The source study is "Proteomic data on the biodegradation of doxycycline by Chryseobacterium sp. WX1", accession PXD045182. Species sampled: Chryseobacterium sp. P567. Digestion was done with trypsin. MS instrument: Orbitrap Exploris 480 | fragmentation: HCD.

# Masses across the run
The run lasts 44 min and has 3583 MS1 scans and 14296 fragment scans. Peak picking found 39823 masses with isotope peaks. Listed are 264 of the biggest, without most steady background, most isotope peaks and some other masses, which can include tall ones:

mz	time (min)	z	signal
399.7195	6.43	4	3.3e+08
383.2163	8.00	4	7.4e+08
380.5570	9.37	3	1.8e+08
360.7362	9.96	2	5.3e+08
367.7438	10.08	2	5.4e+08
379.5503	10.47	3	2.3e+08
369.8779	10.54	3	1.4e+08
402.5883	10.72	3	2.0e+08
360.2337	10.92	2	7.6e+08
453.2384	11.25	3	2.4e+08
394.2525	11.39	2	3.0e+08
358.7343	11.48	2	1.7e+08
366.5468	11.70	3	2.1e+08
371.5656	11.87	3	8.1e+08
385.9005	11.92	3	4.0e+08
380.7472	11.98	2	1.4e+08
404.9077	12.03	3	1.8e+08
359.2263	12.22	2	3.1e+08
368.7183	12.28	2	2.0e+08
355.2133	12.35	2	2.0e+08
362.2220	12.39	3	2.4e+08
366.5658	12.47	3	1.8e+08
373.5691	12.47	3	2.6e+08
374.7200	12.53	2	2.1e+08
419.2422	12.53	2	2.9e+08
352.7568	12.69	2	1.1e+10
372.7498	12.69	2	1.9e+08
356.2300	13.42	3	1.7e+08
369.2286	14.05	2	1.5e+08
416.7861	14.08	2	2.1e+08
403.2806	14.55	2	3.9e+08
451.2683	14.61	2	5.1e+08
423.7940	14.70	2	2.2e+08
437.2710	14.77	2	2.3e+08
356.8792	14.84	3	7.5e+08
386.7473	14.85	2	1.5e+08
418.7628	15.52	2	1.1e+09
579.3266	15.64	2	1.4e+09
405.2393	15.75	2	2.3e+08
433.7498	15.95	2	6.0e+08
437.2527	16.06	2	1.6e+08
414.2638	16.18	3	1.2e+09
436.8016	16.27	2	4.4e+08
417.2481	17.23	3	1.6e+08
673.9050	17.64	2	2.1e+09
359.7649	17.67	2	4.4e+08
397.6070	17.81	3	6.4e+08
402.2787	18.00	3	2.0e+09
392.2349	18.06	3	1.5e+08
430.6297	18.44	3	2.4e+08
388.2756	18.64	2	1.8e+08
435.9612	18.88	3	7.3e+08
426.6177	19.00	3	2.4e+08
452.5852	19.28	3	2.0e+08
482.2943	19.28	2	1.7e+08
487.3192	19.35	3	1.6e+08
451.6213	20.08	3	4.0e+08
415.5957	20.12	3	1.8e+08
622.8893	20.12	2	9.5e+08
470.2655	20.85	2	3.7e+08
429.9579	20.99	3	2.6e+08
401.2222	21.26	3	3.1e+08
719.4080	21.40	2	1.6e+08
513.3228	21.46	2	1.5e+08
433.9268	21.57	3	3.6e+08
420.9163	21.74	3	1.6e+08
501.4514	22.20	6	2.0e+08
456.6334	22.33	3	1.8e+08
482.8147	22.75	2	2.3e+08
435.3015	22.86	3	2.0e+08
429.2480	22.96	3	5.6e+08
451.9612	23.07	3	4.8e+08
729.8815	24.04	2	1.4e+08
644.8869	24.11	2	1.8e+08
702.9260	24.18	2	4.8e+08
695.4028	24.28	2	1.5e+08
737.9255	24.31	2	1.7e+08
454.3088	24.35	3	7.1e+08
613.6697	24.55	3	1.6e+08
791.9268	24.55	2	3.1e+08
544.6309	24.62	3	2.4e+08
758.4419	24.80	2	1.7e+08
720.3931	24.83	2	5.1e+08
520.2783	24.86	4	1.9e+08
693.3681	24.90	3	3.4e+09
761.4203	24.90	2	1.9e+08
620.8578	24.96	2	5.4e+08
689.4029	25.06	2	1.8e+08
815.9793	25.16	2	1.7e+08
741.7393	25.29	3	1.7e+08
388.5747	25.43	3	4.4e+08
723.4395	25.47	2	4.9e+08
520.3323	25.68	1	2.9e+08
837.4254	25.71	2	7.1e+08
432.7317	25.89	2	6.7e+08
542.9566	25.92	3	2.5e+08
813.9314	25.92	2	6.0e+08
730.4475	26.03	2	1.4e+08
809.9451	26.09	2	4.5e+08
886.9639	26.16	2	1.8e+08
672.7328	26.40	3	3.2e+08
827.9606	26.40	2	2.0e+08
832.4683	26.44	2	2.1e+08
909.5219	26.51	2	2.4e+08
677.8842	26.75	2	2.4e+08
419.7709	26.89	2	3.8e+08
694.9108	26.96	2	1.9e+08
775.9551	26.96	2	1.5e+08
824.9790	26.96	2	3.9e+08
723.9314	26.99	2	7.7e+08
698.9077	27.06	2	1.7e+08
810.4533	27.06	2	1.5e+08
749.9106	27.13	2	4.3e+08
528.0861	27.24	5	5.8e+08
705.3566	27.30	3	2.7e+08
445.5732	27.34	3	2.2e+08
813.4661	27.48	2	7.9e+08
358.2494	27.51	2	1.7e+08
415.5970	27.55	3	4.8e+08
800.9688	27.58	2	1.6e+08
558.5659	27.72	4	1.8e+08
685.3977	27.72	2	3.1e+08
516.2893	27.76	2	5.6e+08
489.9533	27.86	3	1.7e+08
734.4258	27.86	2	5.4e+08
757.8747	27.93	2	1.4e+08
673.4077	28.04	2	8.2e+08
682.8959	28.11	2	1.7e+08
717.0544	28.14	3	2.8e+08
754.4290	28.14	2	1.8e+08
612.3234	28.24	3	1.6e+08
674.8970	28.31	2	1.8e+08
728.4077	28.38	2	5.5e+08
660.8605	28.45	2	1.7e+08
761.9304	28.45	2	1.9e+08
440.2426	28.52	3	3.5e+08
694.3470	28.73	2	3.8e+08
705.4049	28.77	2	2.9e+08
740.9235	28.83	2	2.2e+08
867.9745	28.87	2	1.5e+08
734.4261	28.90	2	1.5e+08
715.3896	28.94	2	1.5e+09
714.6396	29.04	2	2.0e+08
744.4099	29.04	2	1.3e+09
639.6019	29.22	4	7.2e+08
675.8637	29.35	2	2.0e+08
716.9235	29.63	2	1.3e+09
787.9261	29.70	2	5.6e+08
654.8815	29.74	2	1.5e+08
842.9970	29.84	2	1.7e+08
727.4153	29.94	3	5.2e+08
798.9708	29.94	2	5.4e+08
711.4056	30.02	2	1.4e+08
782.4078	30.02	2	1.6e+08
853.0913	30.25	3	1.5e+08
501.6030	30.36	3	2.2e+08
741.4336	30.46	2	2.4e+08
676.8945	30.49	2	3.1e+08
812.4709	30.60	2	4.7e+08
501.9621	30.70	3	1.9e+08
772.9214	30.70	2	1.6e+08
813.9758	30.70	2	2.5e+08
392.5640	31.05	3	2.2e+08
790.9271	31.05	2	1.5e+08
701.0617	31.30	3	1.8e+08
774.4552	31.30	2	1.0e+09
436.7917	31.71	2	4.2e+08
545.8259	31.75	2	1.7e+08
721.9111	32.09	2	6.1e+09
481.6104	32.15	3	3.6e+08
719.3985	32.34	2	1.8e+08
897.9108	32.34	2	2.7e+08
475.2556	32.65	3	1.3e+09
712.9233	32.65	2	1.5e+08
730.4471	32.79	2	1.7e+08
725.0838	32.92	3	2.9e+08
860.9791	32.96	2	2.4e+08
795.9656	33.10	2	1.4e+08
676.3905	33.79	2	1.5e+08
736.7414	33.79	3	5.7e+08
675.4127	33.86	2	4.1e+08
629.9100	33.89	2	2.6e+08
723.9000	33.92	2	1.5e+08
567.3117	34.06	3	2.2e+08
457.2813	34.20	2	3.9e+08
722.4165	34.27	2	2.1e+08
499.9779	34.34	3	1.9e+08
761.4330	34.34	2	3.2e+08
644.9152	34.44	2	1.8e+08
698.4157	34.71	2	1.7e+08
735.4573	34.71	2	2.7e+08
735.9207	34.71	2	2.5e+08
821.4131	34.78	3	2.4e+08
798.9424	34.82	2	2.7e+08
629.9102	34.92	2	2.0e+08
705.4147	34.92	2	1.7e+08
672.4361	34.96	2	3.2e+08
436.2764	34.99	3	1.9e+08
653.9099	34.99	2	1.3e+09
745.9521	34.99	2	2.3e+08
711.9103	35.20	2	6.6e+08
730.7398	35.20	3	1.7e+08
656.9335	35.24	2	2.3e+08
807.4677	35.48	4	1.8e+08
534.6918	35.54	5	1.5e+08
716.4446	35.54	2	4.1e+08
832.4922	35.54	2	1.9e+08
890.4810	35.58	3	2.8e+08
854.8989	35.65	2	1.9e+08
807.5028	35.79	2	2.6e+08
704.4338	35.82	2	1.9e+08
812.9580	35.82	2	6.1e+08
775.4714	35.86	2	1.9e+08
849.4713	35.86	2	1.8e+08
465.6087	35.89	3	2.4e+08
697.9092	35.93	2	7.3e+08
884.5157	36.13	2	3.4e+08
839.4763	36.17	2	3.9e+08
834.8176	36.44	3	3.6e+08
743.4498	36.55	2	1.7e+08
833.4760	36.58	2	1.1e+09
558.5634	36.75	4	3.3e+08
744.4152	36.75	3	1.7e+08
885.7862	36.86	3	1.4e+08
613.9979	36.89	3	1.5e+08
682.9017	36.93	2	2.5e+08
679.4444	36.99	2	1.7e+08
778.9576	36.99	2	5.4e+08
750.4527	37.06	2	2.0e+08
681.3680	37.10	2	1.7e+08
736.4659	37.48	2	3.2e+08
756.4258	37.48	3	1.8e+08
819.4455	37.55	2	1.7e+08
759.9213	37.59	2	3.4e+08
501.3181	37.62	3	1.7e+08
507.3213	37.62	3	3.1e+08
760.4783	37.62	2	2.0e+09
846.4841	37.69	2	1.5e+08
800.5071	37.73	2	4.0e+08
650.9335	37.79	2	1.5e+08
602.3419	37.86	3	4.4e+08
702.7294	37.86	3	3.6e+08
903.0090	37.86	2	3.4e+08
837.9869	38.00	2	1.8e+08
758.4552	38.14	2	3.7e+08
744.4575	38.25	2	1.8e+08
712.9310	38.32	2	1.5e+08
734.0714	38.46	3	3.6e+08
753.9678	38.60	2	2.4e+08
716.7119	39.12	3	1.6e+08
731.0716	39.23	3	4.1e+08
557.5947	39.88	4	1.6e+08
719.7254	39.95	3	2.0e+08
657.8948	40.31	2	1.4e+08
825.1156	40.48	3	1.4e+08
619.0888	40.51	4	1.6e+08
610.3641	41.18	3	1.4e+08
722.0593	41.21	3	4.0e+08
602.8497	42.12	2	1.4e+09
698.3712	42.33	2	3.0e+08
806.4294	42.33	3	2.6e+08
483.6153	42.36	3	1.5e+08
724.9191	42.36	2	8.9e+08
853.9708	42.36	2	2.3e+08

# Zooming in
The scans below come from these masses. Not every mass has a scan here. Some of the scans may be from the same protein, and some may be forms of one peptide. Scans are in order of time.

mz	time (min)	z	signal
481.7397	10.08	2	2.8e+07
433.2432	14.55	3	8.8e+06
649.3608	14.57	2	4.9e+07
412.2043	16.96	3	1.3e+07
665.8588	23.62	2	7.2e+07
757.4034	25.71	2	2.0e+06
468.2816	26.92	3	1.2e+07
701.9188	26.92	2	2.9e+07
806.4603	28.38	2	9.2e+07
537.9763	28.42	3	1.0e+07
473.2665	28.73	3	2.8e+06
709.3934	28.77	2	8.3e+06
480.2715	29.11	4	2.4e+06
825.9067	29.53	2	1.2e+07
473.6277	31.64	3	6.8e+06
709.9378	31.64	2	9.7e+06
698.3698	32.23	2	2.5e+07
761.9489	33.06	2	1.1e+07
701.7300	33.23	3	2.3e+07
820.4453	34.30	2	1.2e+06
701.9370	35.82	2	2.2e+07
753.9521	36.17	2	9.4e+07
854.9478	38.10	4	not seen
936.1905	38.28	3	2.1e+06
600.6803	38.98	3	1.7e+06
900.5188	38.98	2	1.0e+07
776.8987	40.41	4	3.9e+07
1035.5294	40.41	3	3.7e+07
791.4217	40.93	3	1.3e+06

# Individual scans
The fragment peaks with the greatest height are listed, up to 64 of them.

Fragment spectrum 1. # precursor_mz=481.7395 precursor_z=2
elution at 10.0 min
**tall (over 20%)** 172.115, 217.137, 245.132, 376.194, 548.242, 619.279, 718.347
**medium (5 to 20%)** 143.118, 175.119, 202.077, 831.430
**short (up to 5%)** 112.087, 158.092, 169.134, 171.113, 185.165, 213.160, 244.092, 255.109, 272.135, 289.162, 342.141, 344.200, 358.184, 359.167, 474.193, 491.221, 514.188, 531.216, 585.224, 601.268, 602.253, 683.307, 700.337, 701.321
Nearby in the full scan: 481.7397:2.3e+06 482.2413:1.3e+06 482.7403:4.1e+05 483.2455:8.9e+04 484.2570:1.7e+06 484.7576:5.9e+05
Peak annotations: [(112.09, "R-17 immonium"), (143.12, "internal VA-28"), (158.09, "y1-17"), (171.11, "internal VA"), (175.12, "y1"), (185.17, "internal IV-28"), (213.16, "internal IV"), (217.14, "a2"), (244.09, "internal AGD"), (245.13, "b2"), (272.14, "y2-17"), (289.16, "y2"), (344.20, "b3"), (358.18, "y3-18"), (359.17, "y3-17"), (376.19, "y3"), (474.19, "y4-17"), (491.22, "y4"), (531.22, "y5-17"), (548.24, "y5"), (601.27, "y6-18"), (602.25, "y6-17"), (619.28, "y6"), (700.34, "y7-18"), (701.32, "y7-17"), (718.35, "y7"), (831.43, "y8")]
Peptide candidates:
  MIVAGDSNR - high

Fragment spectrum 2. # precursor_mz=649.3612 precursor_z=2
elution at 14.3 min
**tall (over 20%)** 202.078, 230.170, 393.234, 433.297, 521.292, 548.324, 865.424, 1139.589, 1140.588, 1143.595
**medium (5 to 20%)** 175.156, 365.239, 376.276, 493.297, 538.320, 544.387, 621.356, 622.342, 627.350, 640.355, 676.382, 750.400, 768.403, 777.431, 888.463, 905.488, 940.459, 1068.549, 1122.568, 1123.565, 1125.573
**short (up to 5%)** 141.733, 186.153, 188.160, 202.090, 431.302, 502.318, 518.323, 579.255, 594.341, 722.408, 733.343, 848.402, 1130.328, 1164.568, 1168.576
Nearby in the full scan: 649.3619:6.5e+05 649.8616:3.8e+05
Peak annotations: [(230.17, "tag ion"), (365.24, "a1"), (376.28, "y1"), (393.23, "b1"), (433.30, "y2"), (493.30, "a2"), (521.29, "b2"), (548.32, "y3"), (594.34, "a3"), (622.34, "b3"), (640.36, "prec-18(2+)"), (676.38, "y4"), (722.41, "a4"), (750.40, "b4"), (777.43, "y5"), (848.40, "b5-17"), (865.42, "b5"), (888.46, "y6-17"), (905.49, "y6")]
Peptide candidates:
  (tmt)-YQTQN(deam)GK(tmt) - high

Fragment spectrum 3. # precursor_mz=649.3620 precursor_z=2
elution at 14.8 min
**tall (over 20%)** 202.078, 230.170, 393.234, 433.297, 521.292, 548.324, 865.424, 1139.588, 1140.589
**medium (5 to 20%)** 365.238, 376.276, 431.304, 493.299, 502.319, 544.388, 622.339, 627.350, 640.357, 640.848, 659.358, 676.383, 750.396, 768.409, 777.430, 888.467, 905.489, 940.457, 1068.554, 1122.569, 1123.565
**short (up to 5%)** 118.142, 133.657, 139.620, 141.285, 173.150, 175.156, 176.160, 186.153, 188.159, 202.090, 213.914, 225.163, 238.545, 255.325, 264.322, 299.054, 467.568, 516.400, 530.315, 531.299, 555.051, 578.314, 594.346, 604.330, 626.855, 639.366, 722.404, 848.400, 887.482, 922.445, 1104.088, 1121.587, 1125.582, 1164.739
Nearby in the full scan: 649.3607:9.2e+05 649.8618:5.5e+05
The same precursor as scan 2. Recurring here: scan 2's b4, b5, y1, y2, y3, y4, y5 and y6.
Peak annotations: [(230.17, "tag ion"), (365.24, "a1"), (376.28, "y1"), (393.23, "b1"), (433.30, "y2"), (493.30, "a2"), (521.29, "b2"), (530.32, "y3-18"), (531.30, "y3-17"), (548.32, "y3"), (594.35, "a3"), (604.33, "b3-18"), (622.34, "b3"), (640.36, "prec-18(2+)"), (640.85, "prec-17(2+)"), (659.36, "y4-17"), (676.38, "y4"), (722.40, "a4"), (750.40, "b4"), (777.43, "y5"), (848.40, "b5-17"), (865.42, "b5"), (887.48, "y6-18"), (888.47, "y6-17"), (905.49, "y6"), (922.45, "b6")]
Peptide candidates:
  (tmt)-YQTQN(deam)GK(tmt) - high

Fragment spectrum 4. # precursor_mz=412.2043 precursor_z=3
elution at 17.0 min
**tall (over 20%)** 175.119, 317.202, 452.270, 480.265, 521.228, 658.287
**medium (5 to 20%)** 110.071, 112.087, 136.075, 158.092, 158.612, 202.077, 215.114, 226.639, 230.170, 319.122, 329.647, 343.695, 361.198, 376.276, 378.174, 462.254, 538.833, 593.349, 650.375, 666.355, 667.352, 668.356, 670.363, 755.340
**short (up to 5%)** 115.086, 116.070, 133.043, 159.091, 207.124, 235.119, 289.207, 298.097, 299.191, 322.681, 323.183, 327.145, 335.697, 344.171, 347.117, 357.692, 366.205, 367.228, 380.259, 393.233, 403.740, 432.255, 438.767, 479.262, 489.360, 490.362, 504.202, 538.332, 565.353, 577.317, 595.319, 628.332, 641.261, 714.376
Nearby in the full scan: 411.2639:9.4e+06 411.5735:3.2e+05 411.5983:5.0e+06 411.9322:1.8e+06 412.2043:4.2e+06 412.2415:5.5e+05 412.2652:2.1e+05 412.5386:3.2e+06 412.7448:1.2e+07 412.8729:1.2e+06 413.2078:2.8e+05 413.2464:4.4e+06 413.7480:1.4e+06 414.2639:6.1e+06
Peak annotations: [(110.07, "H immonium"), (112.09, "R-17 immonium"), (133.04, "C(cam) immonium"), (136.08, "Y immonium"), (158.09, "y1-17"), (159.09, "W immonium"), (175.12, "y1"), (207.12, "internal PH-28"), (230.17, "tag ion"), (235.12, "internal PH"), (289.21, "a1"), (298.10, "internal HC(cam)"), (317.20, "b1"), (319.12, "internal C(cam)W-28"), (329.65, "y4(2+)"), (344.17, "y2-17"), (347.12, "internal C(cam)W"), (357.69, "b4(2+)"), (361.20, "y2"), (378.17, "y5(2+)"), (452.27, "a2"), (462.25, "b2-18"), (480.27, "b2"), (504.20, "y3-17"), (521.23, "y3"), (577.32, "b3"), (641.26, "y4-17"), (658.29, "y4"), (714.38, "b4"), (755.34, "y5")]
Peptide candidates:
  (tmt)-SYPHC(cam)WR - high

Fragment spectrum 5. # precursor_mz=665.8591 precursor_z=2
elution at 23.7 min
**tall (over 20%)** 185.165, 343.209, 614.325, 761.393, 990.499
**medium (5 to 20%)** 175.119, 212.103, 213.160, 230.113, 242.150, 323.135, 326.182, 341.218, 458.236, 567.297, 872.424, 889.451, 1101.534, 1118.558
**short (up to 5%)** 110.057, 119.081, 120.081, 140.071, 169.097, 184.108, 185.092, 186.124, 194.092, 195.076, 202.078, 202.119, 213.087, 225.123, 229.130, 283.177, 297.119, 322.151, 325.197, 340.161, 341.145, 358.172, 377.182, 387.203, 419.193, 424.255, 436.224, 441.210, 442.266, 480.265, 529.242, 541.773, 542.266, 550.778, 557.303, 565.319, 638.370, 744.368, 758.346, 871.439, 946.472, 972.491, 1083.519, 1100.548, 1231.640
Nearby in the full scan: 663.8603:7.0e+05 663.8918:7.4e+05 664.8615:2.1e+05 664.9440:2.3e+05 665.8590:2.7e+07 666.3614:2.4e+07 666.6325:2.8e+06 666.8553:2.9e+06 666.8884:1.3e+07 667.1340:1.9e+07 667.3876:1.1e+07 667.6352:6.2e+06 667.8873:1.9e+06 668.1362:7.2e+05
Peak annotations: [(120.08, "F immonium"), (169.10, "internal PA"), (175.12, "y1"), (185.09, "internal DP-28"), (185.17, "a2"), (202.12, "internal QT-28"), (212.10, "internal QT-18"), (213.09, "internal DP"), (213.16, "b2"), (229.13, "y2-17"), (230.11, "internal QT"), (242.15, "internal LQ"), (325.20, "y3-18"), (326.18, "y3-17"), (340.16, "internal QTQ-18"), (341.22, "b3"), (343.21, "y3"), (358.17, "internal QTQ"), (377.18, "internal TQF"), (419.19, "internal FGVD"), (424.26, "b4-18"), (436.22, "y8-18(2+)"), (441.21, "y4-17"), (442.27, "b4"), (458.24, "y4"), (550.78, "y10-18(2+)"), (557.30, "y5"), (614.33, "y6"), (744.37, "y7-17"), (761.39, "y7"), (871.44, "y8-18"), (872.42, "y8-17"), (889.45, "y8"), (972.49, "y9-18"), (990.50, "y9"), (1100.55, "y10-18"), (1101.53, "y10-17"), (1118.56, "y10"), (1231.64, "y11")]
Peptide candidates:
  VLQTQFGVDPAR - high

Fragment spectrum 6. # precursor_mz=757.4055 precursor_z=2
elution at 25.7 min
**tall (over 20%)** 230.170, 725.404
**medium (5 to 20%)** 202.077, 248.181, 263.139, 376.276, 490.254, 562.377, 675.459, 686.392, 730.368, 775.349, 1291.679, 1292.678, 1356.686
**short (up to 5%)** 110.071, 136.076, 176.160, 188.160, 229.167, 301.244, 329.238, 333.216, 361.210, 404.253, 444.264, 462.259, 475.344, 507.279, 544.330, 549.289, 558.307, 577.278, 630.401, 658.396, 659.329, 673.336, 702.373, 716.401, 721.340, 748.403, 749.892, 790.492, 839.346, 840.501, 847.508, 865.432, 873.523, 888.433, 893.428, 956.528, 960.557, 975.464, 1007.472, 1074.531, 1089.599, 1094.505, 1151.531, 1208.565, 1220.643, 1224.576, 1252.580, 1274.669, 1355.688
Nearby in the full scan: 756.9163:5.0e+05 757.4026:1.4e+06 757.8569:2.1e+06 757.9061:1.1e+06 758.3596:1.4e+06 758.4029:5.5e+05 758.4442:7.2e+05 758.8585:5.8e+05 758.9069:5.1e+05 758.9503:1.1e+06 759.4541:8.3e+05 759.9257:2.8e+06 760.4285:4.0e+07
Peak annotations: [(230.17, "tag ion"), (333.22, "a1"), (361.21, "b1"), (376.28, "y1"), (462.26, "a2"), (475.34, "y2"), (490.25, "b2"), (549.29, "a3"), (562.38, "y3"), (675.46, "y4"), (725.40, "prec-64(2+)"), (748.40, "prec-18(2+)"), (775.35, "b5-64"), (790.49, "y5"), (839.35, "b5"), (873.52, "y6-64"), (888.43, "b6-64"), (960.56, "y7-64"), (975.46, "b7-64"), (1074.53, "b8-64"), (1089.60, "y8-64")]
Peptide candidates:
  (tmt)-MESM(ox)DISVK(tmt) - fairly high

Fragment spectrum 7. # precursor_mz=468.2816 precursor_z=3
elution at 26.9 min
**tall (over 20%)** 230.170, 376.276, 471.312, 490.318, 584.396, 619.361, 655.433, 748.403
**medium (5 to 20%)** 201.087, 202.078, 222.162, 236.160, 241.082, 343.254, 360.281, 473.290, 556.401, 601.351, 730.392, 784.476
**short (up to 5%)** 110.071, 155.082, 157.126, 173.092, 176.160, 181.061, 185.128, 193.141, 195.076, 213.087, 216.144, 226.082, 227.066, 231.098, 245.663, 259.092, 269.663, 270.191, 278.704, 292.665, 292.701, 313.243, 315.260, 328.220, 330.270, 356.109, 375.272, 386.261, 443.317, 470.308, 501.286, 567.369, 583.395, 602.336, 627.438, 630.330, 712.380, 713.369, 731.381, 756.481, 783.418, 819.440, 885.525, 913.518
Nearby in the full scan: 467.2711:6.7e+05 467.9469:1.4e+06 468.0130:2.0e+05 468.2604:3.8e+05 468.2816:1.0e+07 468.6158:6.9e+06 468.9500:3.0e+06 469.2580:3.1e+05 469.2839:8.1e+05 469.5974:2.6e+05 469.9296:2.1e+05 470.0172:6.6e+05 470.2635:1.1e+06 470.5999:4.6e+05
Peak annotations: [(173.09, "internal AE-28"), (185.13, "internal IA"), (201.09, "internal AE"), (230.17, "tag ion"), (231.10, "internal EE-28"), (241.08, "internal EE-18"), (245.66, "y2(2+)"), (259.09, "internal EE"), (315.26, "a1"), (343.25, "b1"), (376.28, "y1"), (443.32, "a2"), (471.31, "b2"), (473.29, "y2-17"), (490.32, "y2"), (556.40, "a3"), (567.37, "b3-17"), (584.40, "b3"), (601.35, "y3-18"), (602.34, "y3-17"), (619.36, "y3"), (627.44, "a4"), (655.43, "b4"), (730.39, "y4-18"), (731.38, "y4-17"), (748.40, "y4"), (756.48, "a5"), (784.48, "b5"), (819.44, "y5"), (885.53, "a6"), (913.52, "b6")]
Peptide candidates:
  (tmt)-LQIAEENK(tmt) - high

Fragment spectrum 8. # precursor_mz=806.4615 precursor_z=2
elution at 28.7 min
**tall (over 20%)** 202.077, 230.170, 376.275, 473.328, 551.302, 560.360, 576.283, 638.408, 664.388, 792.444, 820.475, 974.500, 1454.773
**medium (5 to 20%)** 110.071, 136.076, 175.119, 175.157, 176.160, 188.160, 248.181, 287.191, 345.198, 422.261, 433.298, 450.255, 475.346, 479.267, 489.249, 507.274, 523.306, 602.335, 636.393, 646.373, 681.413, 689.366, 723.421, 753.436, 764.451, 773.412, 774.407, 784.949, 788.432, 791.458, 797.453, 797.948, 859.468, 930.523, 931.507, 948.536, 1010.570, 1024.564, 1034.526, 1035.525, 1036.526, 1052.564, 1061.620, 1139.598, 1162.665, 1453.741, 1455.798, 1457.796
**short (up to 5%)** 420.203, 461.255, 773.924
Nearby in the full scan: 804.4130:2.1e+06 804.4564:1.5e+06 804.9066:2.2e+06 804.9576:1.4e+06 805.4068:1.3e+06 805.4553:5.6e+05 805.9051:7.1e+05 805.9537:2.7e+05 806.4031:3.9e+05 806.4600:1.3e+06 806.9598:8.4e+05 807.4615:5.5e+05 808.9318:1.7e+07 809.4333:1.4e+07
Peak annotations: [(136.08, "Y immonium"), (230.17, "tag ion"), (287.19, "b1"), (376.28, "y1"), (422.26, "a2"), (450.26, "b2"), (473.33, "y2"), (523.31, "a3"), (551.30, "b3"), (560.36, "y3"), (636.39, "a4"), (646.37, "b4-18"), (664.39, "b4"), (723.42, "y4"), (764.45, "a5"), (792.44, "b5"), (797.45, "prec-18(2+)"), (797.95, "prec-17(2+)"), (820.48, "y5"), (930.52, "y6-18"), (931.51, "y6-17"), (948.54, "y6"), (1024.56, "a7"), (1035.53, "b7-17"), (1036.53, "b7-17+i"), (1052.56, "b7"), (1061.62, "y7"), (1139.60, "b8"), (1162.67, "y8")]
Peptide candidates:
  (tmt)-GYTIQPYSPK(tmt) - high

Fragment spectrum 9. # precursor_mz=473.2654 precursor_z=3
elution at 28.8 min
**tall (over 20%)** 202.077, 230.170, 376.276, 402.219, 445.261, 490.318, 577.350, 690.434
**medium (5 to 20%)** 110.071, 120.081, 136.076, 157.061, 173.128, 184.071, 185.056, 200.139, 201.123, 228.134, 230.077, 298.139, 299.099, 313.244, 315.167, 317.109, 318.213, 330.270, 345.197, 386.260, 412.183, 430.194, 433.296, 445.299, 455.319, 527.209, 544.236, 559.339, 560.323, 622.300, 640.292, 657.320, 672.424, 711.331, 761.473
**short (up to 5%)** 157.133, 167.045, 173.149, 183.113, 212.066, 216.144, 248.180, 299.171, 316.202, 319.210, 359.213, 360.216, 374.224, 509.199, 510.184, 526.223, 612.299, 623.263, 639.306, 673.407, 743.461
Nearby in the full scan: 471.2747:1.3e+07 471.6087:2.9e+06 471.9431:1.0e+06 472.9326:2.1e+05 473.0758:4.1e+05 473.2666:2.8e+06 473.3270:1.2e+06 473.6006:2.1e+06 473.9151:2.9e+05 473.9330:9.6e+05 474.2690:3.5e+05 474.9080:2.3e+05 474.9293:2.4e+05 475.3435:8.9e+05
Peak annotations: [(173.13, "internal SL-28"), (183.11, "internal SL-18"), (200.14, "internal LN-28"), (201.12, "internal SL"), (212.07, "b2-18"), (228.13, "internal LN"), (230.08, "b2"), (230.17, "tag ion"), (299.10, "b3-18"), (299.17, "internal NLA"), (315.17, "internal SLN"), (317.11, "b3"), (376.28, "y1"), (412.18, "b4-18"), (430.19, "b4"), (490.32, "y2"), (526.22, "b5-18"), (527.21, "b5-17"), (544.24, "b5"), (559.34, "y3-18"), (560.32, "y3-17"), (577.35, "y3"), (639.31, "b6-18"), (640.29, "b6-17"), (657.32, "b6"), (672.42, "y4-18"), (673.41, "y4-17"), (690.43, "y4"), (711.33, "b7-17"), (743.46, "y5-18"), (761.47, "y5")]
Peptide candidates:
  NDSLNLALSNK(tmt) - high

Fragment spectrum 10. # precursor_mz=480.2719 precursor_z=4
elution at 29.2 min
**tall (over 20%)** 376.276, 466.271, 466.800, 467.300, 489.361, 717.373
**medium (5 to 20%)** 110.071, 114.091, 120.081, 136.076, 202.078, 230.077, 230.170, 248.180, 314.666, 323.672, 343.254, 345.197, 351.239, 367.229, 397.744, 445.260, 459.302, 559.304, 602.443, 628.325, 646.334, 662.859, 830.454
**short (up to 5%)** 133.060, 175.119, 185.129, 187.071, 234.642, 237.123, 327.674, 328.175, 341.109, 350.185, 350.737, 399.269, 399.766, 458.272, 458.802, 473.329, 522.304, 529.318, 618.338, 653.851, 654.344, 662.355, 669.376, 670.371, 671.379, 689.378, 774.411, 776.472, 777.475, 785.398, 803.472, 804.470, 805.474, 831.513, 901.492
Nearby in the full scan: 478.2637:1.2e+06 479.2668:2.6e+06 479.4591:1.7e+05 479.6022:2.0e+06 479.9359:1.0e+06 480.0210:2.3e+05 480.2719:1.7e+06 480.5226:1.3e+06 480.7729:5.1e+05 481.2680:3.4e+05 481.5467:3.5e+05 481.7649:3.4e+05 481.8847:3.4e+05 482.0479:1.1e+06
Peak annotations: [(230.17, "tag ion"), (376.28, "y1"), (445.26, "b2"), (489.36, "y2"), (559.30, "b3"), (602.44, "y3"), (618.34, "a4"), (628.33, "b4-18"), (646.33, "b4"), (671.38, "y11-18(2+)"), (689.38, "a5"), (717.37, "b5"), (830.45, "b6"), (831.51, "y5"), (901.49, "b7")]
Peptide candidates:
  (tmt)-SQNSALAGEN(deam)NLLK(tmt) - low
  (tmt)-SQNSALAGENN(deam)LLK(tmt) - low

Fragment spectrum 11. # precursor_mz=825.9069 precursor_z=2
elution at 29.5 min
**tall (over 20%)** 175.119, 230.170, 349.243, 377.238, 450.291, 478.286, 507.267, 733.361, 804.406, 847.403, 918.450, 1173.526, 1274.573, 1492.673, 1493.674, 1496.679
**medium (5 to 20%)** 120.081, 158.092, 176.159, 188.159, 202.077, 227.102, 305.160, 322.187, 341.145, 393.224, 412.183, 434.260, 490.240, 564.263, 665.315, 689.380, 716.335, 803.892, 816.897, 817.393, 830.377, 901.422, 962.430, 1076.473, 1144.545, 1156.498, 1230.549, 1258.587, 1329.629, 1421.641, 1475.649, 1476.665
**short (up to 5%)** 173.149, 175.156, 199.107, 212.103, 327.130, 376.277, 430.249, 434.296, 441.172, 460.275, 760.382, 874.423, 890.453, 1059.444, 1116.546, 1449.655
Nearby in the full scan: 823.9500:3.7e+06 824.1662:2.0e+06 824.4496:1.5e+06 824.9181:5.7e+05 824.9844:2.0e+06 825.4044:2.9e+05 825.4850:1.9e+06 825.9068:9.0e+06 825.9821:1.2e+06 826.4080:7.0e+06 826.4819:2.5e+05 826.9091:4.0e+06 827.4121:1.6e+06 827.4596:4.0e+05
Peak annotations: [(120.08, "F immonium"), (158.09, "y1-17"), (175.12, "y1"), (199.11, "internal TP"), (212.10, "internal PN"), (227.10, "internal PE"), (230.17, "tag ion"), (305.16, "y2-17"), (322.19, "y2"), (327.13, "internal PND"), (341.15, "internal NPE"), (349.24, "a1"), (377.24, "b1"), (393.22, "y3"), (412.18, "internal PENA"), (441.17, "internal PNDN"), (450.29, "a2"), (460.28, "b2-18"), (478.29, "b2"), (490.24, "y4-17"), (507.27, "y4"), (689.38, "b4"), (716.34, "y6-17"), (733.36, "y6"), (804.41, "b5"), (816.90, "prec-18(2+)"), (817.39, "prec-17(2+)"), (830.38, "y7-17"), (847.40, "y7"), (890.45, "a6"), (901.42, "b6-17"), (918.45, "b6"), (962.43, "y8"), (1059.44, "y9-17"), (1076.47, "y9"), (1116.55, "a8"), (1144.55, "b8"), (1156.50, "y10-17"), (1173.53, "y10"), (1258.59, "b9"), (1274.57, "y11"), (1329.63, "b10")]
Peptide candidates:
  (tmt)-FTPNDNPENAFR - high

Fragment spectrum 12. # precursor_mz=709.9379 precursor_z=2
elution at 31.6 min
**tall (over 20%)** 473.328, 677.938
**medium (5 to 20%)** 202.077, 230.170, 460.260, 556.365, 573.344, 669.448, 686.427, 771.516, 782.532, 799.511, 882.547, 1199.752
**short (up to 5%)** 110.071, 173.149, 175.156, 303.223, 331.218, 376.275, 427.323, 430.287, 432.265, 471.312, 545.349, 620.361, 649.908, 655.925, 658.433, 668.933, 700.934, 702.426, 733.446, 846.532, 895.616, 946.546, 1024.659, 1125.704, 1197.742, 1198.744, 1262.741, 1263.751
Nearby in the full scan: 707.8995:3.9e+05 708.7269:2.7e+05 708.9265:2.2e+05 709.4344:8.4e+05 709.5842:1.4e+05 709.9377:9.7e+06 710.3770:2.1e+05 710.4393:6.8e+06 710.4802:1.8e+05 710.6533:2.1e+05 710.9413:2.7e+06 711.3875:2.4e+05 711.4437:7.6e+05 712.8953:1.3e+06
Peak annotations: [(230.17, "tag ion"), (303.22, "a1"), (331.22, "b1"), (376.28, "y1"), (432.27, "a2"), (460.26, "b2"), (473.33, "y2"), (545.35, "a3"), (556.37, "y3-64"), (573.34, "b3"), (620.36, "y3"), (658.43, "a4"), (669.45, "y4-64"), (677.94, "prec-64(2+)"), (686.43, "b4"), (700.93, "prec-18(2+)"), (733.45, "y4"), (771.52, "a5"), (782.53, "y5-64"), (799.51, "b5"), (846.53, "y5"), (882.55, "b6-64"), (895.62, "y6-64"), (946.55, "b6"), (1024.66, "y7-64")]
Peptide candidates:
  (tmt)-TEIIIM(ox)PK(tmt) - high

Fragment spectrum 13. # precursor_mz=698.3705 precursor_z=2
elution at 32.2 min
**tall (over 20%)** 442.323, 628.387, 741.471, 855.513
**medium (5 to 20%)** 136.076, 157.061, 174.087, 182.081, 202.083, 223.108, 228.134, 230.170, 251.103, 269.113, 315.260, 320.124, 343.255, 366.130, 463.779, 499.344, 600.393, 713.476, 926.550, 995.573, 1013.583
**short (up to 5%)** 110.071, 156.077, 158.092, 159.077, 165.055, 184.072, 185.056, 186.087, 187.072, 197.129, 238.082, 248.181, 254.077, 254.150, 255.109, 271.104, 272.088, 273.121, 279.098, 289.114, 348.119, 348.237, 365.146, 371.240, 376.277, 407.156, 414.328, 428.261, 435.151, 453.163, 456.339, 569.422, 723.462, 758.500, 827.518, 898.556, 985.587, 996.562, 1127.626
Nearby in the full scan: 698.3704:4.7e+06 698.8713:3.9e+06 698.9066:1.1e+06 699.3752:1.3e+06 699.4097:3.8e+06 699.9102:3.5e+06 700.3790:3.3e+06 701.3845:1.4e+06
Peak annotations: [(136.08, "Y immonium"), (158.09, "internal NA-28"), (159.08, "internal AS"), (174.09, "internal SN-28"), (182.08, "y1"), (184.07, "internal SN-18"), (186.09, "internal NA"), (187.07, "internal GE"), (202.08, "internal SN"), (228.13, "internal IN"), (230.17, "tag ion"), (251.10, "y2-18"), (255.11, "internal NAS-18"), (269.11, "y2"), (271.10, "internal SNS-18"), (273.12, "internal NAS"), (289.11, "internal SNS"), (315.26, "a1"), (343.26, "b1"), (365.15, "y3-18"), (366.13, "y3-17"), (414.33, "a2"), (442.32, "b2"), (453.16, "y4-17"), (499.34, "b3"), (600.39, "a4"), (628.39, "b4"), (713.48, "a5"), (723.46, "b5-18"), (741.47, "b5"), (827.52, "a6"), (855.51, "b6"), (898.56, "a7"), (926.55, "b7"), (985.59, "a8"), (995.57, "b8-18"), (996.56, "b8-17"), (1013.58, "b8"), (1127.63, "b9")]
Peptide candidates:
  (tmt)-LVGEINASNSY - high

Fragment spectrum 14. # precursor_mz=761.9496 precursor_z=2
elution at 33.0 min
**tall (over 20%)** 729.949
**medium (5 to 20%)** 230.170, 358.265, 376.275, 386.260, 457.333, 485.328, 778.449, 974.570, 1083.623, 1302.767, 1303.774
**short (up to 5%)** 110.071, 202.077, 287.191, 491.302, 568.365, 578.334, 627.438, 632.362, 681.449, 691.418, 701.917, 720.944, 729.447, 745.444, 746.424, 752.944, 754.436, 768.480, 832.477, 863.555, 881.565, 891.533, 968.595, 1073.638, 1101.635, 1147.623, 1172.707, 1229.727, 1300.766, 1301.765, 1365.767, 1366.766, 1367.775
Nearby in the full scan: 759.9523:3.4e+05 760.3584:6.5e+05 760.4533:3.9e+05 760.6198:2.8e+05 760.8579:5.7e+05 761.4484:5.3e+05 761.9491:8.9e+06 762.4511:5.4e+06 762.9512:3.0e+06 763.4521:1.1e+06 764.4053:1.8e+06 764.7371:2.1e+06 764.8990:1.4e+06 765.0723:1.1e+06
Peak annotations: [(230.17, "tag ion"), (287.19, "b1"), (358.27, "a2"), (376.28, "y1"), (386.26, "b2"), (457.33, "a3"), (485.33, "b3"), (491.30, "y2"), (568.37, "b4-64"), (578.33, "y3"), (632.36, "b4"), (681.45, "b5-64"), (691.42, "y4"), (729.95, "prec-64(2+)"), (745.44, "b5"), (752.94, "prec-18(2+)"), (768.48, "b6-64"), (778.45, "y5"), (832.48, "b6"), (881.57, "b7-64"), (891.53, "y6"), (968.60, "b8-64"), (974.57, "y7-64"), (1073.64, "y8-64"), (1083.62, "b9-64"), (1147.62, "b9"), (1172.71, "y9-64")]
Peptide candidates:
  (tmt)-GVVM(ox)ISLSDK(tmt) - high

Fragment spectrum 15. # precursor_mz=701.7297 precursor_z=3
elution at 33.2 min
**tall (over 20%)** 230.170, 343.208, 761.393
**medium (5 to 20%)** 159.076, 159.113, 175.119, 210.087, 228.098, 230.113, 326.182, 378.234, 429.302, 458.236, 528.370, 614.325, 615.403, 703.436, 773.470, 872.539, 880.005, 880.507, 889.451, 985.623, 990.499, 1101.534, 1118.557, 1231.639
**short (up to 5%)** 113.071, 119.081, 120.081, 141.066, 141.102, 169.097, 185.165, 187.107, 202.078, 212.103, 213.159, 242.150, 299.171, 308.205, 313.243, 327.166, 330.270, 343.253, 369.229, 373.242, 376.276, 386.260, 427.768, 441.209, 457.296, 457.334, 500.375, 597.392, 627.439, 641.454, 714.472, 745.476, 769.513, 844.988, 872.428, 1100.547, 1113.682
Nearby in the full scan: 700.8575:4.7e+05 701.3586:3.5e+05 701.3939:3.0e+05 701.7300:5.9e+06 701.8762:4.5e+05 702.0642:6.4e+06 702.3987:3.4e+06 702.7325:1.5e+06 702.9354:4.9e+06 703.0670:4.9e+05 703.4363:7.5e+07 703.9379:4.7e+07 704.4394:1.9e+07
Compared with scan 5, this peptide measures about 772.46 Da heavier. Recurring here: that scan's y3, y4, y6, y7, y8, y9, y10 and y11. Moved by the same mass: scan 5's b2 to 985.62 (b8 here), b3 to 1113.68 (b9 here).
Peak annotations: [(120.08, "F immonium"), (141.07, "b2-18"), (141.10, "internal PA-28"), (159.08, "b2"), (159.11, "internal SV-28"), (169.10, "internal PA"), (175.12, "y1"), (185.17, "internal VL-28"), (187.11, "internal SV"), (212.10, "internal QT-18"), (213.16, "internal VL"), (228.10, "b3-18"), (230.11, "internal QT"), (230.17, "tag ion"), (242.15, "internal LQ"), (326.18, "y3-17"), (327.17, "b4-18"), (343.21, "y3"), (378.23, "b6-18(2+)"), (427.77, "b7-18(2+)"), (429.30, "internal AK(tmt)"), (441.21, "y4-17"), (457.33, "internal K(tmt)V"), (458.24, "y4"), (528.37, "internal VAK(tmt)"), (614.33, "y6"), (615.40, "internal SVAK(tmt)"), (627.44, "internal VAK(tmt)V"), (641.45, "internal AK(tmt)VL"), (745.48, "a6"), (761.39, "y7"), (773.47, "b6"), (872.43, "y8-17"), (872.54, "b7"), (880.01, "y14(2+)"), (880.51, "y14(2+)+i"), (889.45, "y8"), (985.62, "b8"), (990.50, "y9"), (1100.55, "y10-18"), (1101.53, "y10-17"), (1113.68, "b9"), (1118.56, "y10"), (1231.64, "y11")]
Peptide candidates:
  GTSVAK(tmt)VLQTQFGVDPAR - high

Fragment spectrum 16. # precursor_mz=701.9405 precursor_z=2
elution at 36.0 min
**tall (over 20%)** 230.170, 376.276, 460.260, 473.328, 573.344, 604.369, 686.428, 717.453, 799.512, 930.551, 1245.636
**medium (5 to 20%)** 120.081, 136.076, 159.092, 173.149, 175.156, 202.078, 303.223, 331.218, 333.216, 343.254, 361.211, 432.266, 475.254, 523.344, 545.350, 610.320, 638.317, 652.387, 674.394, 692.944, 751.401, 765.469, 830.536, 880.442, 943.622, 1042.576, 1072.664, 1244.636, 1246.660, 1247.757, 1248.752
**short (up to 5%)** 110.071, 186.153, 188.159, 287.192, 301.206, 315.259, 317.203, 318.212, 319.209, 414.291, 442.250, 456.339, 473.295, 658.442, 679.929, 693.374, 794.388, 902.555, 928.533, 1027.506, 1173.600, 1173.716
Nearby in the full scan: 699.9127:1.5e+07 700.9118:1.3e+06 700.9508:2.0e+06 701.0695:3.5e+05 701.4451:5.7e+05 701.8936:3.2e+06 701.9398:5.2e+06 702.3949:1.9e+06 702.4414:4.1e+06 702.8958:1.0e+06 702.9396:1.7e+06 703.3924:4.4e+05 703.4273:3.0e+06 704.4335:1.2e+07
Against scan 12, the neutral mass is about 15.99 Da lighter. Recurring here: scan 12's b1, b2, b3, b4, b5, y1 and y2. Shifted by that mass: scan 12's b6 to 930.55, y3 to 604.37, y4 to 717.45, y5 to 830.54.
Peak annotations: [(230.17, "tag ion"), (303.22, "a1"), (331.22, "b1"), (376.28, "y1"), (432.27, "a2"), (442.25, "b2-18"), (460.26, "b2"), (473.33, "y2"), (545.35, "a3"), (573.34, "b3"), (604.37, "y3"), (686.43, "b4"), (717.45, "y4"), (799.51, "b5"), (830.54, "y5"), (902.56, "a6"), (930.55, "b6"), (943.62, "y6"), (1072.66, "y7")]
Peptide candidates:
  (tmt)-TEIIIMPK(tmt) - high

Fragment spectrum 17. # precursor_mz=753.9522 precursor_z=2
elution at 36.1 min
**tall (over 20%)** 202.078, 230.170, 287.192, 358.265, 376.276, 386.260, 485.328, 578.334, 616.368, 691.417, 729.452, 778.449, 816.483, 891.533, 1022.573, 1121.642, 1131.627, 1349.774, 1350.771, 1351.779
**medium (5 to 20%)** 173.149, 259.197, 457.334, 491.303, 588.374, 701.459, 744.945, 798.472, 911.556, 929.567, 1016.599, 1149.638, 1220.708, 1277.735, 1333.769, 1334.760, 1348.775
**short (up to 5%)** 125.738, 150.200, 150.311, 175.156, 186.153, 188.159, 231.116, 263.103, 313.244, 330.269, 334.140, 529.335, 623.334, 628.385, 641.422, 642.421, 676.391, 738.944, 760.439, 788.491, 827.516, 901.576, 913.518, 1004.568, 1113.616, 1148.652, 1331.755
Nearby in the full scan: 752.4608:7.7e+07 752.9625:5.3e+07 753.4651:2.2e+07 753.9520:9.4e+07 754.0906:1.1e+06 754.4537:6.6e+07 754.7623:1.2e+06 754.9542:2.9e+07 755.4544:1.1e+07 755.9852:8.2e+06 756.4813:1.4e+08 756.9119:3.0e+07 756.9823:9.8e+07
Relative to scan 14, the neutral mass is about 15.99 Da lighter. The peaks in common include scan 14's b2, b3, y1, y2, y3, y4, y5 and y6. Moved by the same mass: that scan's b4 to 616.37, b5 to 729.45, b6 to 816.48, b9 to 1131.63.
Peak annotations: [(230.17, "tag ion"), (231.12, "internal VM"), (259.20, "a1"), (287.19, "b1"), (358.27, "a2"), (376.28, "y1"), (386.26, "b2"), (457.33, "a3"), (485.33, "b3"), (491.30, "y2"), (578.33, "y3"), (588.37, "a4"), (616.37, "b4"), (691.42, "y4"), (701.46, "a5"), (729.45, "b5"), (744.95, "prec-18(2+)"), (760.44, "y5-18"), (778.45, "y5"), (788.49, "a6"), (798.47, "b6-18"), (816.48, "b6"), (891.53, "y6"), (901.58, "a7"), (911.56, "b7-18"), (929.57, "b7"), (1004.57, "y7-18"), (1016.60, "b8"), (1022.57, "y7"), (1113.62, "b9-18"), (1121.64, "y8"), (1131.63, "b9"), (1220.71, "y9")]
Peptide candidates:
  (tmt)-GVVMISLSDK(tmt) - high

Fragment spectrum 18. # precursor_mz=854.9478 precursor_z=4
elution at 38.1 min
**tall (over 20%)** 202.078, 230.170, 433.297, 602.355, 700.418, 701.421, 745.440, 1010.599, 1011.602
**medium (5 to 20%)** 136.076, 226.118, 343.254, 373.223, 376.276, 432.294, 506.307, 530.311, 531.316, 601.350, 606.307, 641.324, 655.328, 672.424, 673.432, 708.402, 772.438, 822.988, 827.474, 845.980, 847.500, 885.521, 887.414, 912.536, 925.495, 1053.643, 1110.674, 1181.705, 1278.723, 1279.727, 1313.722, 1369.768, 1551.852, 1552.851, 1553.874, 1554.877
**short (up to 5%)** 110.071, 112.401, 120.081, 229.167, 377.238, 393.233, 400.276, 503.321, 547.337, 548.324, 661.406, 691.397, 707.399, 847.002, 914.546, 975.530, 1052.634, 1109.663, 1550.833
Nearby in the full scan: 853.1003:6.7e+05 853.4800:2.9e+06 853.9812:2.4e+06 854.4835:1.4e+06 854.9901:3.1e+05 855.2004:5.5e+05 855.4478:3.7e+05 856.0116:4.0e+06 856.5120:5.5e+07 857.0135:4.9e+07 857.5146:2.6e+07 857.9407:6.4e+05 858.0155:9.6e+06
Peak annotations: [(120.08, "F immonium"), (136.08, "Y immonium"), (230.17, "tag ion"), (373.22, "y5(2+)"), (376.28, "y1"), (377.24, "b1"), (530.31, "y3-17"), (547.34, "y3"), (691.40, "b4"), (745.44, "y5"), (925.50, "b6"), (975.53, "y7"), (1313.72, "y10")]
Peptide candidates:
  (tmt)-FVQSYAGNNATGSSYLITPQIETPTGNK(tmt) - fairly high

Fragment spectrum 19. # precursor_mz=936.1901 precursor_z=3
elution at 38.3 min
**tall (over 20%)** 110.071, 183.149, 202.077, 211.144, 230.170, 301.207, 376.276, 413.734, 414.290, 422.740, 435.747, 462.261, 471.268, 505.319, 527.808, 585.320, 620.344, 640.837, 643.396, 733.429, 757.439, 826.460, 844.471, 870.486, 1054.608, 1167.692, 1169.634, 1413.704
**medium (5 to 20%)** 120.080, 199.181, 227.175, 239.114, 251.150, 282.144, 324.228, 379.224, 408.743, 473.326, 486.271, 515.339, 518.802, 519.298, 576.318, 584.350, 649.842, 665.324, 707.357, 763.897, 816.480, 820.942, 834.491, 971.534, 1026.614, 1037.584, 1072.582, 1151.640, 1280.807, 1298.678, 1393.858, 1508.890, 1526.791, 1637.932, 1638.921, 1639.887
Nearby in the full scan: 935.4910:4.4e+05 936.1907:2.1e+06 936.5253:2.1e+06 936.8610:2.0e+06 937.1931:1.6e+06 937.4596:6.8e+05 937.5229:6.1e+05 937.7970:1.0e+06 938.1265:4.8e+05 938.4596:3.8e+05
Peak annotations: [(110.07, "H immonium"), (183.15, "internal PI-28"), (199.18, "internal II-28"), (211.14, "internal PI"), (227.18, "internal II"), (230.17, "tag ion"), (239.11, "internal TH"), (251.15, "internal HL"), (301.21, "b1"), (324.23, "internal PII"), (376.28, "y1"), (414.29, "b2"), (435.75, "y5(2+)"), (486.27, "y6(2+)"), (505.32, "y2"), (515.34, "b3"), (576.32, "y8-18(2+)"), (585.32, "y8(2+)"), (620.34, "y3"), (640.84, "y9-18(2+)"), (643.40, "b4"), (649.84, "y9(2+)"), (665.32, "internal PTTHLD"), (707.36, "y10(2+)"), (733.43, "y4"), (757.44, "b5"), (763.90, "y11(2+)"), (816.48, "a6"), (826.46, "b6-18"), (844.47, "b6"), (870.49, "y5"), (971.53, "y6"), (1026.61, "a8"), (1054.61, "b8"), (1072.58, "y7"), (1167.69, "b9"), (1169.63, "y8"), (1298.68, "y9"), (1393.86, "b11"), (1413.70, "y10"), (1508.89, "b12"), (1526.79, "y11"), (1637.93, "b13"), (1638.92, "b13+i")]
Peptide candidates:
  (tmt)-AITQNSPIIILDEPTTHLDEK(tmt) - high

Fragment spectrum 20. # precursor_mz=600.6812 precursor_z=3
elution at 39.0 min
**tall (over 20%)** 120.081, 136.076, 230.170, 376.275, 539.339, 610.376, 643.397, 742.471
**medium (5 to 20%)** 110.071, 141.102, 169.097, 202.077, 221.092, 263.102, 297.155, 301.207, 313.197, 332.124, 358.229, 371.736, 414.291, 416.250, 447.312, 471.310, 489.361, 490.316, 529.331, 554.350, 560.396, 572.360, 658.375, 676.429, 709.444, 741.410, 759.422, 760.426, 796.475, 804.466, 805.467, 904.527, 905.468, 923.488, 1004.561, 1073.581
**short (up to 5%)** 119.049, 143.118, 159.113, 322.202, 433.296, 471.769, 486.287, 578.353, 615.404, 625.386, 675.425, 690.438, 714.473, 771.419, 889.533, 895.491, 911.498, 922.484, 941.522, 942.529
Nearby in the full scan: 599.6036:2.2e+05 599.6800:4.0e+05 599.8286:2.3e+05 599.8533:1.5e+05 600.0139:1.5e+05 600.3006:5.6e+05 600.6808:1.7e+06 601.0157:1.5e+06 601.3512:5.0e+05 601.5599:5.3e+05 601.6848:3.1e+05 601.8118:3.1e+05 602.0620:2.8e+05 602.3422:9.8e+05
Peak annotations: [(120.08, "F immonium"), (136.08, "Y immonium"), (230.17, "tag ion"), (263.10, "internal FD"), (301.21, "b1"), (376.28, "y1"), (414.29, "b2"), (471.31, "b3"), (539.34, "y2"), (554.35, "b4-18"), (572.36, "b4"), (610.38, "y3"), (615.40, "a5"), (625.39, "b5-18"), (643.40, "b5"), (709.44, "y4"), (714.47, "a6"), (741.41, "y12-18(2+)"), (742.47, "b6"), (796.48, "y5"), (889.53, "b7"), (911.50, "y6"), (1004.56, "b8"), (1073.58, "b9-18")]
Peptide candidates:
  (tmt)-AIGTAVFDSVAYK(tmt) - high

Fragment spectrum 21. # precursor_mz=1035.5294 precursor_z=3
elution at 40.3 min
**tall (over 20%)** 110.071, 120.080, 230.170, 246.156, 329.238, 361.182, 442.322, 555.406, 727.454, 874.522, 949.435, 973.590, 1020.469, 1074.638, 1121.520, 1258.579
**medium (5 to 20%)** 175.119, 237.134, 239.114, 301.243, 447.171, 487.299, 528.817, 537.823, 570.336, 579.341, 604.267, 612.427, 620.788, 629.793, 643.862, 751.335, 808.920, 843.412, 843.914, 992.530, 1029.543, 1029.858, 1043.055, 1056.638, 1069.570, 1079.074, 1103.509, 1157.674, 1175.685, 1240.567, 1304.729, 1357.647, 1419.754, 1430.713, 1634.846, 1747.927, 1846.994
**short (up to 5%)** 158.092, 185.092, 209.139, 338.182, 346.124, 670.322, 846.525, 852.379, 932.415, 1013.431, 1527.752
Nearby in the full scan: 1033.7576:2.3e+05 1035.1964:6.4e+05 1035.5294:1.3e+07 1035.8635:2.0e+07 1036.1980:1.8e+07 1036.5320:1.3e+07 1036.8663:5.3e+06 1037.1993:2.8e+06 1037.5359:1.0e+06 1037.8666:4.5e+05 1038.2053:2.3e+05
Peak annotations: [(110.07, "H immonium"), (120.08, "F immonium"), (158.09, "y1-17"), (175.12, "y1"), (209.14, "internal VH-28"), (230.17, "tag ion"), (237.13, "internal VH"), (239.11, "internal HT"), (246.16, "y2"), (301.24, "a1"), (329.24, "b1"), (338.18, "internal VHT"), (346.12, "internal TED"), (361.18, "y3"), (442.32, "b2"), (447.17, "internal TTED"), (555.41, "b3"), (604.27, "y6"), (612.43, "b4"), (620.79, "y12-18(2+)"), (629.79, "y12(2+)"), (670.32, "y13-18(2+)"), (727.45, "b5"), (751.34, "y7"), (843.41, "y17(2+)"), (843.91, "y17(2+)+i"), (846.53, "a6"), (852.38, "y8"), (874.52, "b6"), (932.42, "y9-17"), (949.44, "y9"), (973.59, "b7"), (992.53, "b17(2+)"), (1020.47, "y10"), (1029.86, "prec-17(3+)"), (1043.06, "b18(2+)"), (1069.57, "b19-18(2+)"), (1074.64, "b8"), (1103.51, "y11-18"), (1121.52, "y11"), (1157.67, "b9-18"), (1175.69, "b9"), (1240.57, "y12-18"), (1258.58, "y12"), (1304.73, "b10"), (1357.65, "y13"), (1419.75, "b11"), (1527.75, "y15"), (1634.85, "b14"), (1747.93, "b15"), (1846.99, "b16")]
Peptide candidates:
  (tmt)-VILGDFVTTEDGTGIVHTAPTFGADDAR - high

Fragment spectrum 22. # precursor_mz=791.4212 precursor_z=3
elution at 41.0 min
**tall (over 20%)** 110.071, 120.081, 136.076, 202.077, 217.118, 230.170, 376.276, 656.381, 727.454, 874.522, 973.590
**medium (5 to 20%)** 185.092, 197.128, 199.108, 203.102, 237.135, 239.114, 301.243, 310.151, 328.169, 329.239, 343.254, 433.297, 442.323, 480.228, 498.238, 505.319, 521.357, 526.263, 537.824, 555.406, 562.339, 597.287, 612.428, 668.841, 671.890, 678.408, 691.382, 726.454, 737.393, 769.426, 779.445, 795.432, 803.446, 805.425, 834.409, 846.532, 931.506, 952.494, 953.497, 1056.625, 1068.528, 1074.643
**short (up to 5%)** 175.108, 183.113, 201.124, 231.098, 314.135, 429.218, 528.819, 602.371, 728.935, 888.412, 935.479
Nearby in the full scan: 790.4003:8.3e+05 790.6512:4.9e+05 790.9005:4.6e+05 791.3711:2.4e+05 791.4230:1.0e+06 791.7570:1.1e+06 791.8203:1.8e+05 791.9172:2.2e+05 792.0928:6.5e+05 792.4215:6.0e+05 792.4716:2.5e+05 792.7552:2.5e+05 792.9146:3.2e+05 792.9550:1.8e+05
Relative to scan 21, the neutral mass is about 732.32 Da lighter. Recurring here: scan 21's b1, b2, b3, b4, b5, b6, b7 and b8. Moved by the same mass: scan 21's y12 to 526.26 (y5 here), y15 to 795.43 (y8 here).
Peak annotations: [(110.07, "H immonium"), (120.08, "F immonium"), (175.11, "internal TT-28"), (183.11, "internal VT-18"), (185.09, "internal TT-18"), (199.11, "y2-18"), (201.12, "internal VT"), (203.10, "internal TT"), (217.12, "y2"), (230.17, "tag ion"), (231.10, "internal TE"), (237.14, "internal VH"), (239.11, "internal HT"), (301.24, "a1"), (310.15, "internal HTA"), (329.24, "b1"), (442.32, "b2"), (526.26, "y5"), (555.41, "b3"), (612.43, "b4"), (727.45, "b5"), (795.43, "y8"), (846.53, "a6"), (874.52, "b6"), (953.50, "y10"), (973.59, "b7"), (1056.63, "b8-18"), (1068.53, "y11"), (1074.64, "b8")]
Peptide candidates:
  (tmt)-VILGDFVTTEDGTGIVHTAPT - high

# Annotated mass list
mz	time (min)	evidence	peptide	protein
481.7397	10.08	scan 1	MIVAGDSNR	T9SS type A sorting domain-containing protein (A0A411DLN2)
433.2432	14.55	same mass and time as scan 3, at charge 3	(tmt)-YQTQN(deam)GK(tmt)	ileS
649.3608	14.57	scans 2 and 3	(tmt)-YQTQN(deam)GK(tmt)	ileS
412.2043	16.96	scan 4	(tmt)-SYPHC(cam)WR	ileS
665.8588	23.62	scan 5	VLQTQFGVDPAR	OmpA-like domain-containing protein (A0A411DI26)
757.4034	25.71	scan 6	(tmt)-MESM(ox)DISVK(tmt)	Band 7 family protein (A0A0N0IVG0)
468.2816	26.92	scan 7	(tmt)-LQIAEENK(tmt)	Band 7 family protein (A0A0N0IVG0)
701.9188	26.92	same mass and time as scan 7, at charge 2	(tmt)-LQIAEENK(tmt)	Band 7 family protein (A0A0N0IVG0)
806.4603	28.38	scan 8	(tmt)-GYTIQPYSPK(tmt)	ileS
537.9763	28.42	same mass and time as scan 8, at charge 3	(tmt)-GYTIQPYSPK(tmt)	ileS
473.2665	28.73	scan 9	NDSLNLALSNK(tmt)	OmpA-like domain-containing protein (A0A411DI26)
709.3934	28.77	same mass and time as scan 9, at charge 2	NDSLNLALSNK(tmt)	OmpA-like domain-containing protein (A0A411DI26)
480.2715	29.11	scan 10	(tmt)-SQNSALAGEN(deam)NLLK(tmt) (uncertain)	OmpA-like domain-containing protein (A0A411DI26)
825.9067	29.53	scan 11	(tmt)-FTPNDNPENAFR	ileS
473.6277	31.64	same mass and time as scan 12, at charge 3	(tmt)-TEIIIM(ox)PK(tmt)	OmpA-like domain-containing protein (A0A411DI26)
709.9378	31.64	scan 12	(tmt)-TEIIIM(ox)PK(tmt)	OmpA-like domain-containing protein (A0A411DI26)
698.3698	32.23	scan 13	(tmt)-LVGEINASNSY	OmpA-like domain-containing protein (A0A411DI26)
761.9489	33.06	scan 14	(tmt)-GVVM(ox)ISLSDK(tmt)	OmpA-like domain-containing protein (A0A411DI26)
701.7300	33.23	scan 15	GTSVAK(tmt)VLQTQFGVDPAR	OmpA-like domain-containing protein (A0A411DI26)
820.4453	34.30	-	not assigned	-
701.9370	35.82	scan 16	(tmt)-TEIIIMPK(tmt)	OmpA-like domain-containing protein (A0A411DI26)
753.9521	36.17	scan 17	(tmt)-GVVMISLSDK(tmt)	OmpA-like domain-containing protein (A0A411DI26)
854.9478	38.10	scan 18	(tmt)-FVQSYAGNNATGSSYLITPQIETPTGNK(tmt)	T9SS type A sorting domain-containing protein (A0A411DLN2)
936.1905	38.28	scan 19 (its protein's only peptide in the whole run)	(tmt)-AITQNSPIIILDEPTTHLDEK(tmt)	ABC transporter ATP-binding protein (A0A411DTH8) (rests on one peptide)
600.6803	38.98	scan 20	(tmt)-AIGTAVFDSVAYK(tmt)	ileS
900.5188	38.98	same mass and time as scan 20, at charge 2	(tmt)-AIGTAVFDSVAYK(tmt)	ileS
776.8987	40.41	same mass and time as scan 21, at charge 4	(tmt)-VILGDFVTTEDGTGIVHTAPTFGADDAR	ileS
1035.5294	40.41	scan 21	(tmt)-VILGDFVTTEDGTGIVHTAPTFGADDAR	ileS
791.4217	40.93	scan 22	(tmt)-VILGDFVTTEDGTGIVHTAPT	ileS

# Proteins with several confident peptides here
- Scans 1 and 18: 2 peptides of T9SS type A sorting domain-containing protein (EU348_08875, A0A411DLN2, Chryseobacterium indologenes). These scans cover residues 61-97 of its 268 residues.
- Scans 2, 3, 4, 8, 11, 20, 21 and 22: 7 peptides of Isoleucine--tRNA ligase (ileS, A0A411DNW4, Chryseobacterium indologenes). These scans cover residues 72-78, 176-185, 330-369, 453-459 and 656-668 of its 1131 residues.
- Scans 5, 9, 10, 12, 13, 14, 15, 16 and 17: 7 peptides of OmpA-like domain-containing protein (EU348_01860, A0A411DI26, Chryseobacterium indologenes). These scans cover residues 51-64, 91-101, 112-122, 142-151, 212-229 and 256-263 of its 277 residues.
- Scans 6 and 7: 2 peptides of Band 7 family protein (AOB46_13945, A0A0N0IVG0, Chryseobacterium indologenes). These scans cover residues 60-68 and 285-292 of its 673 residues.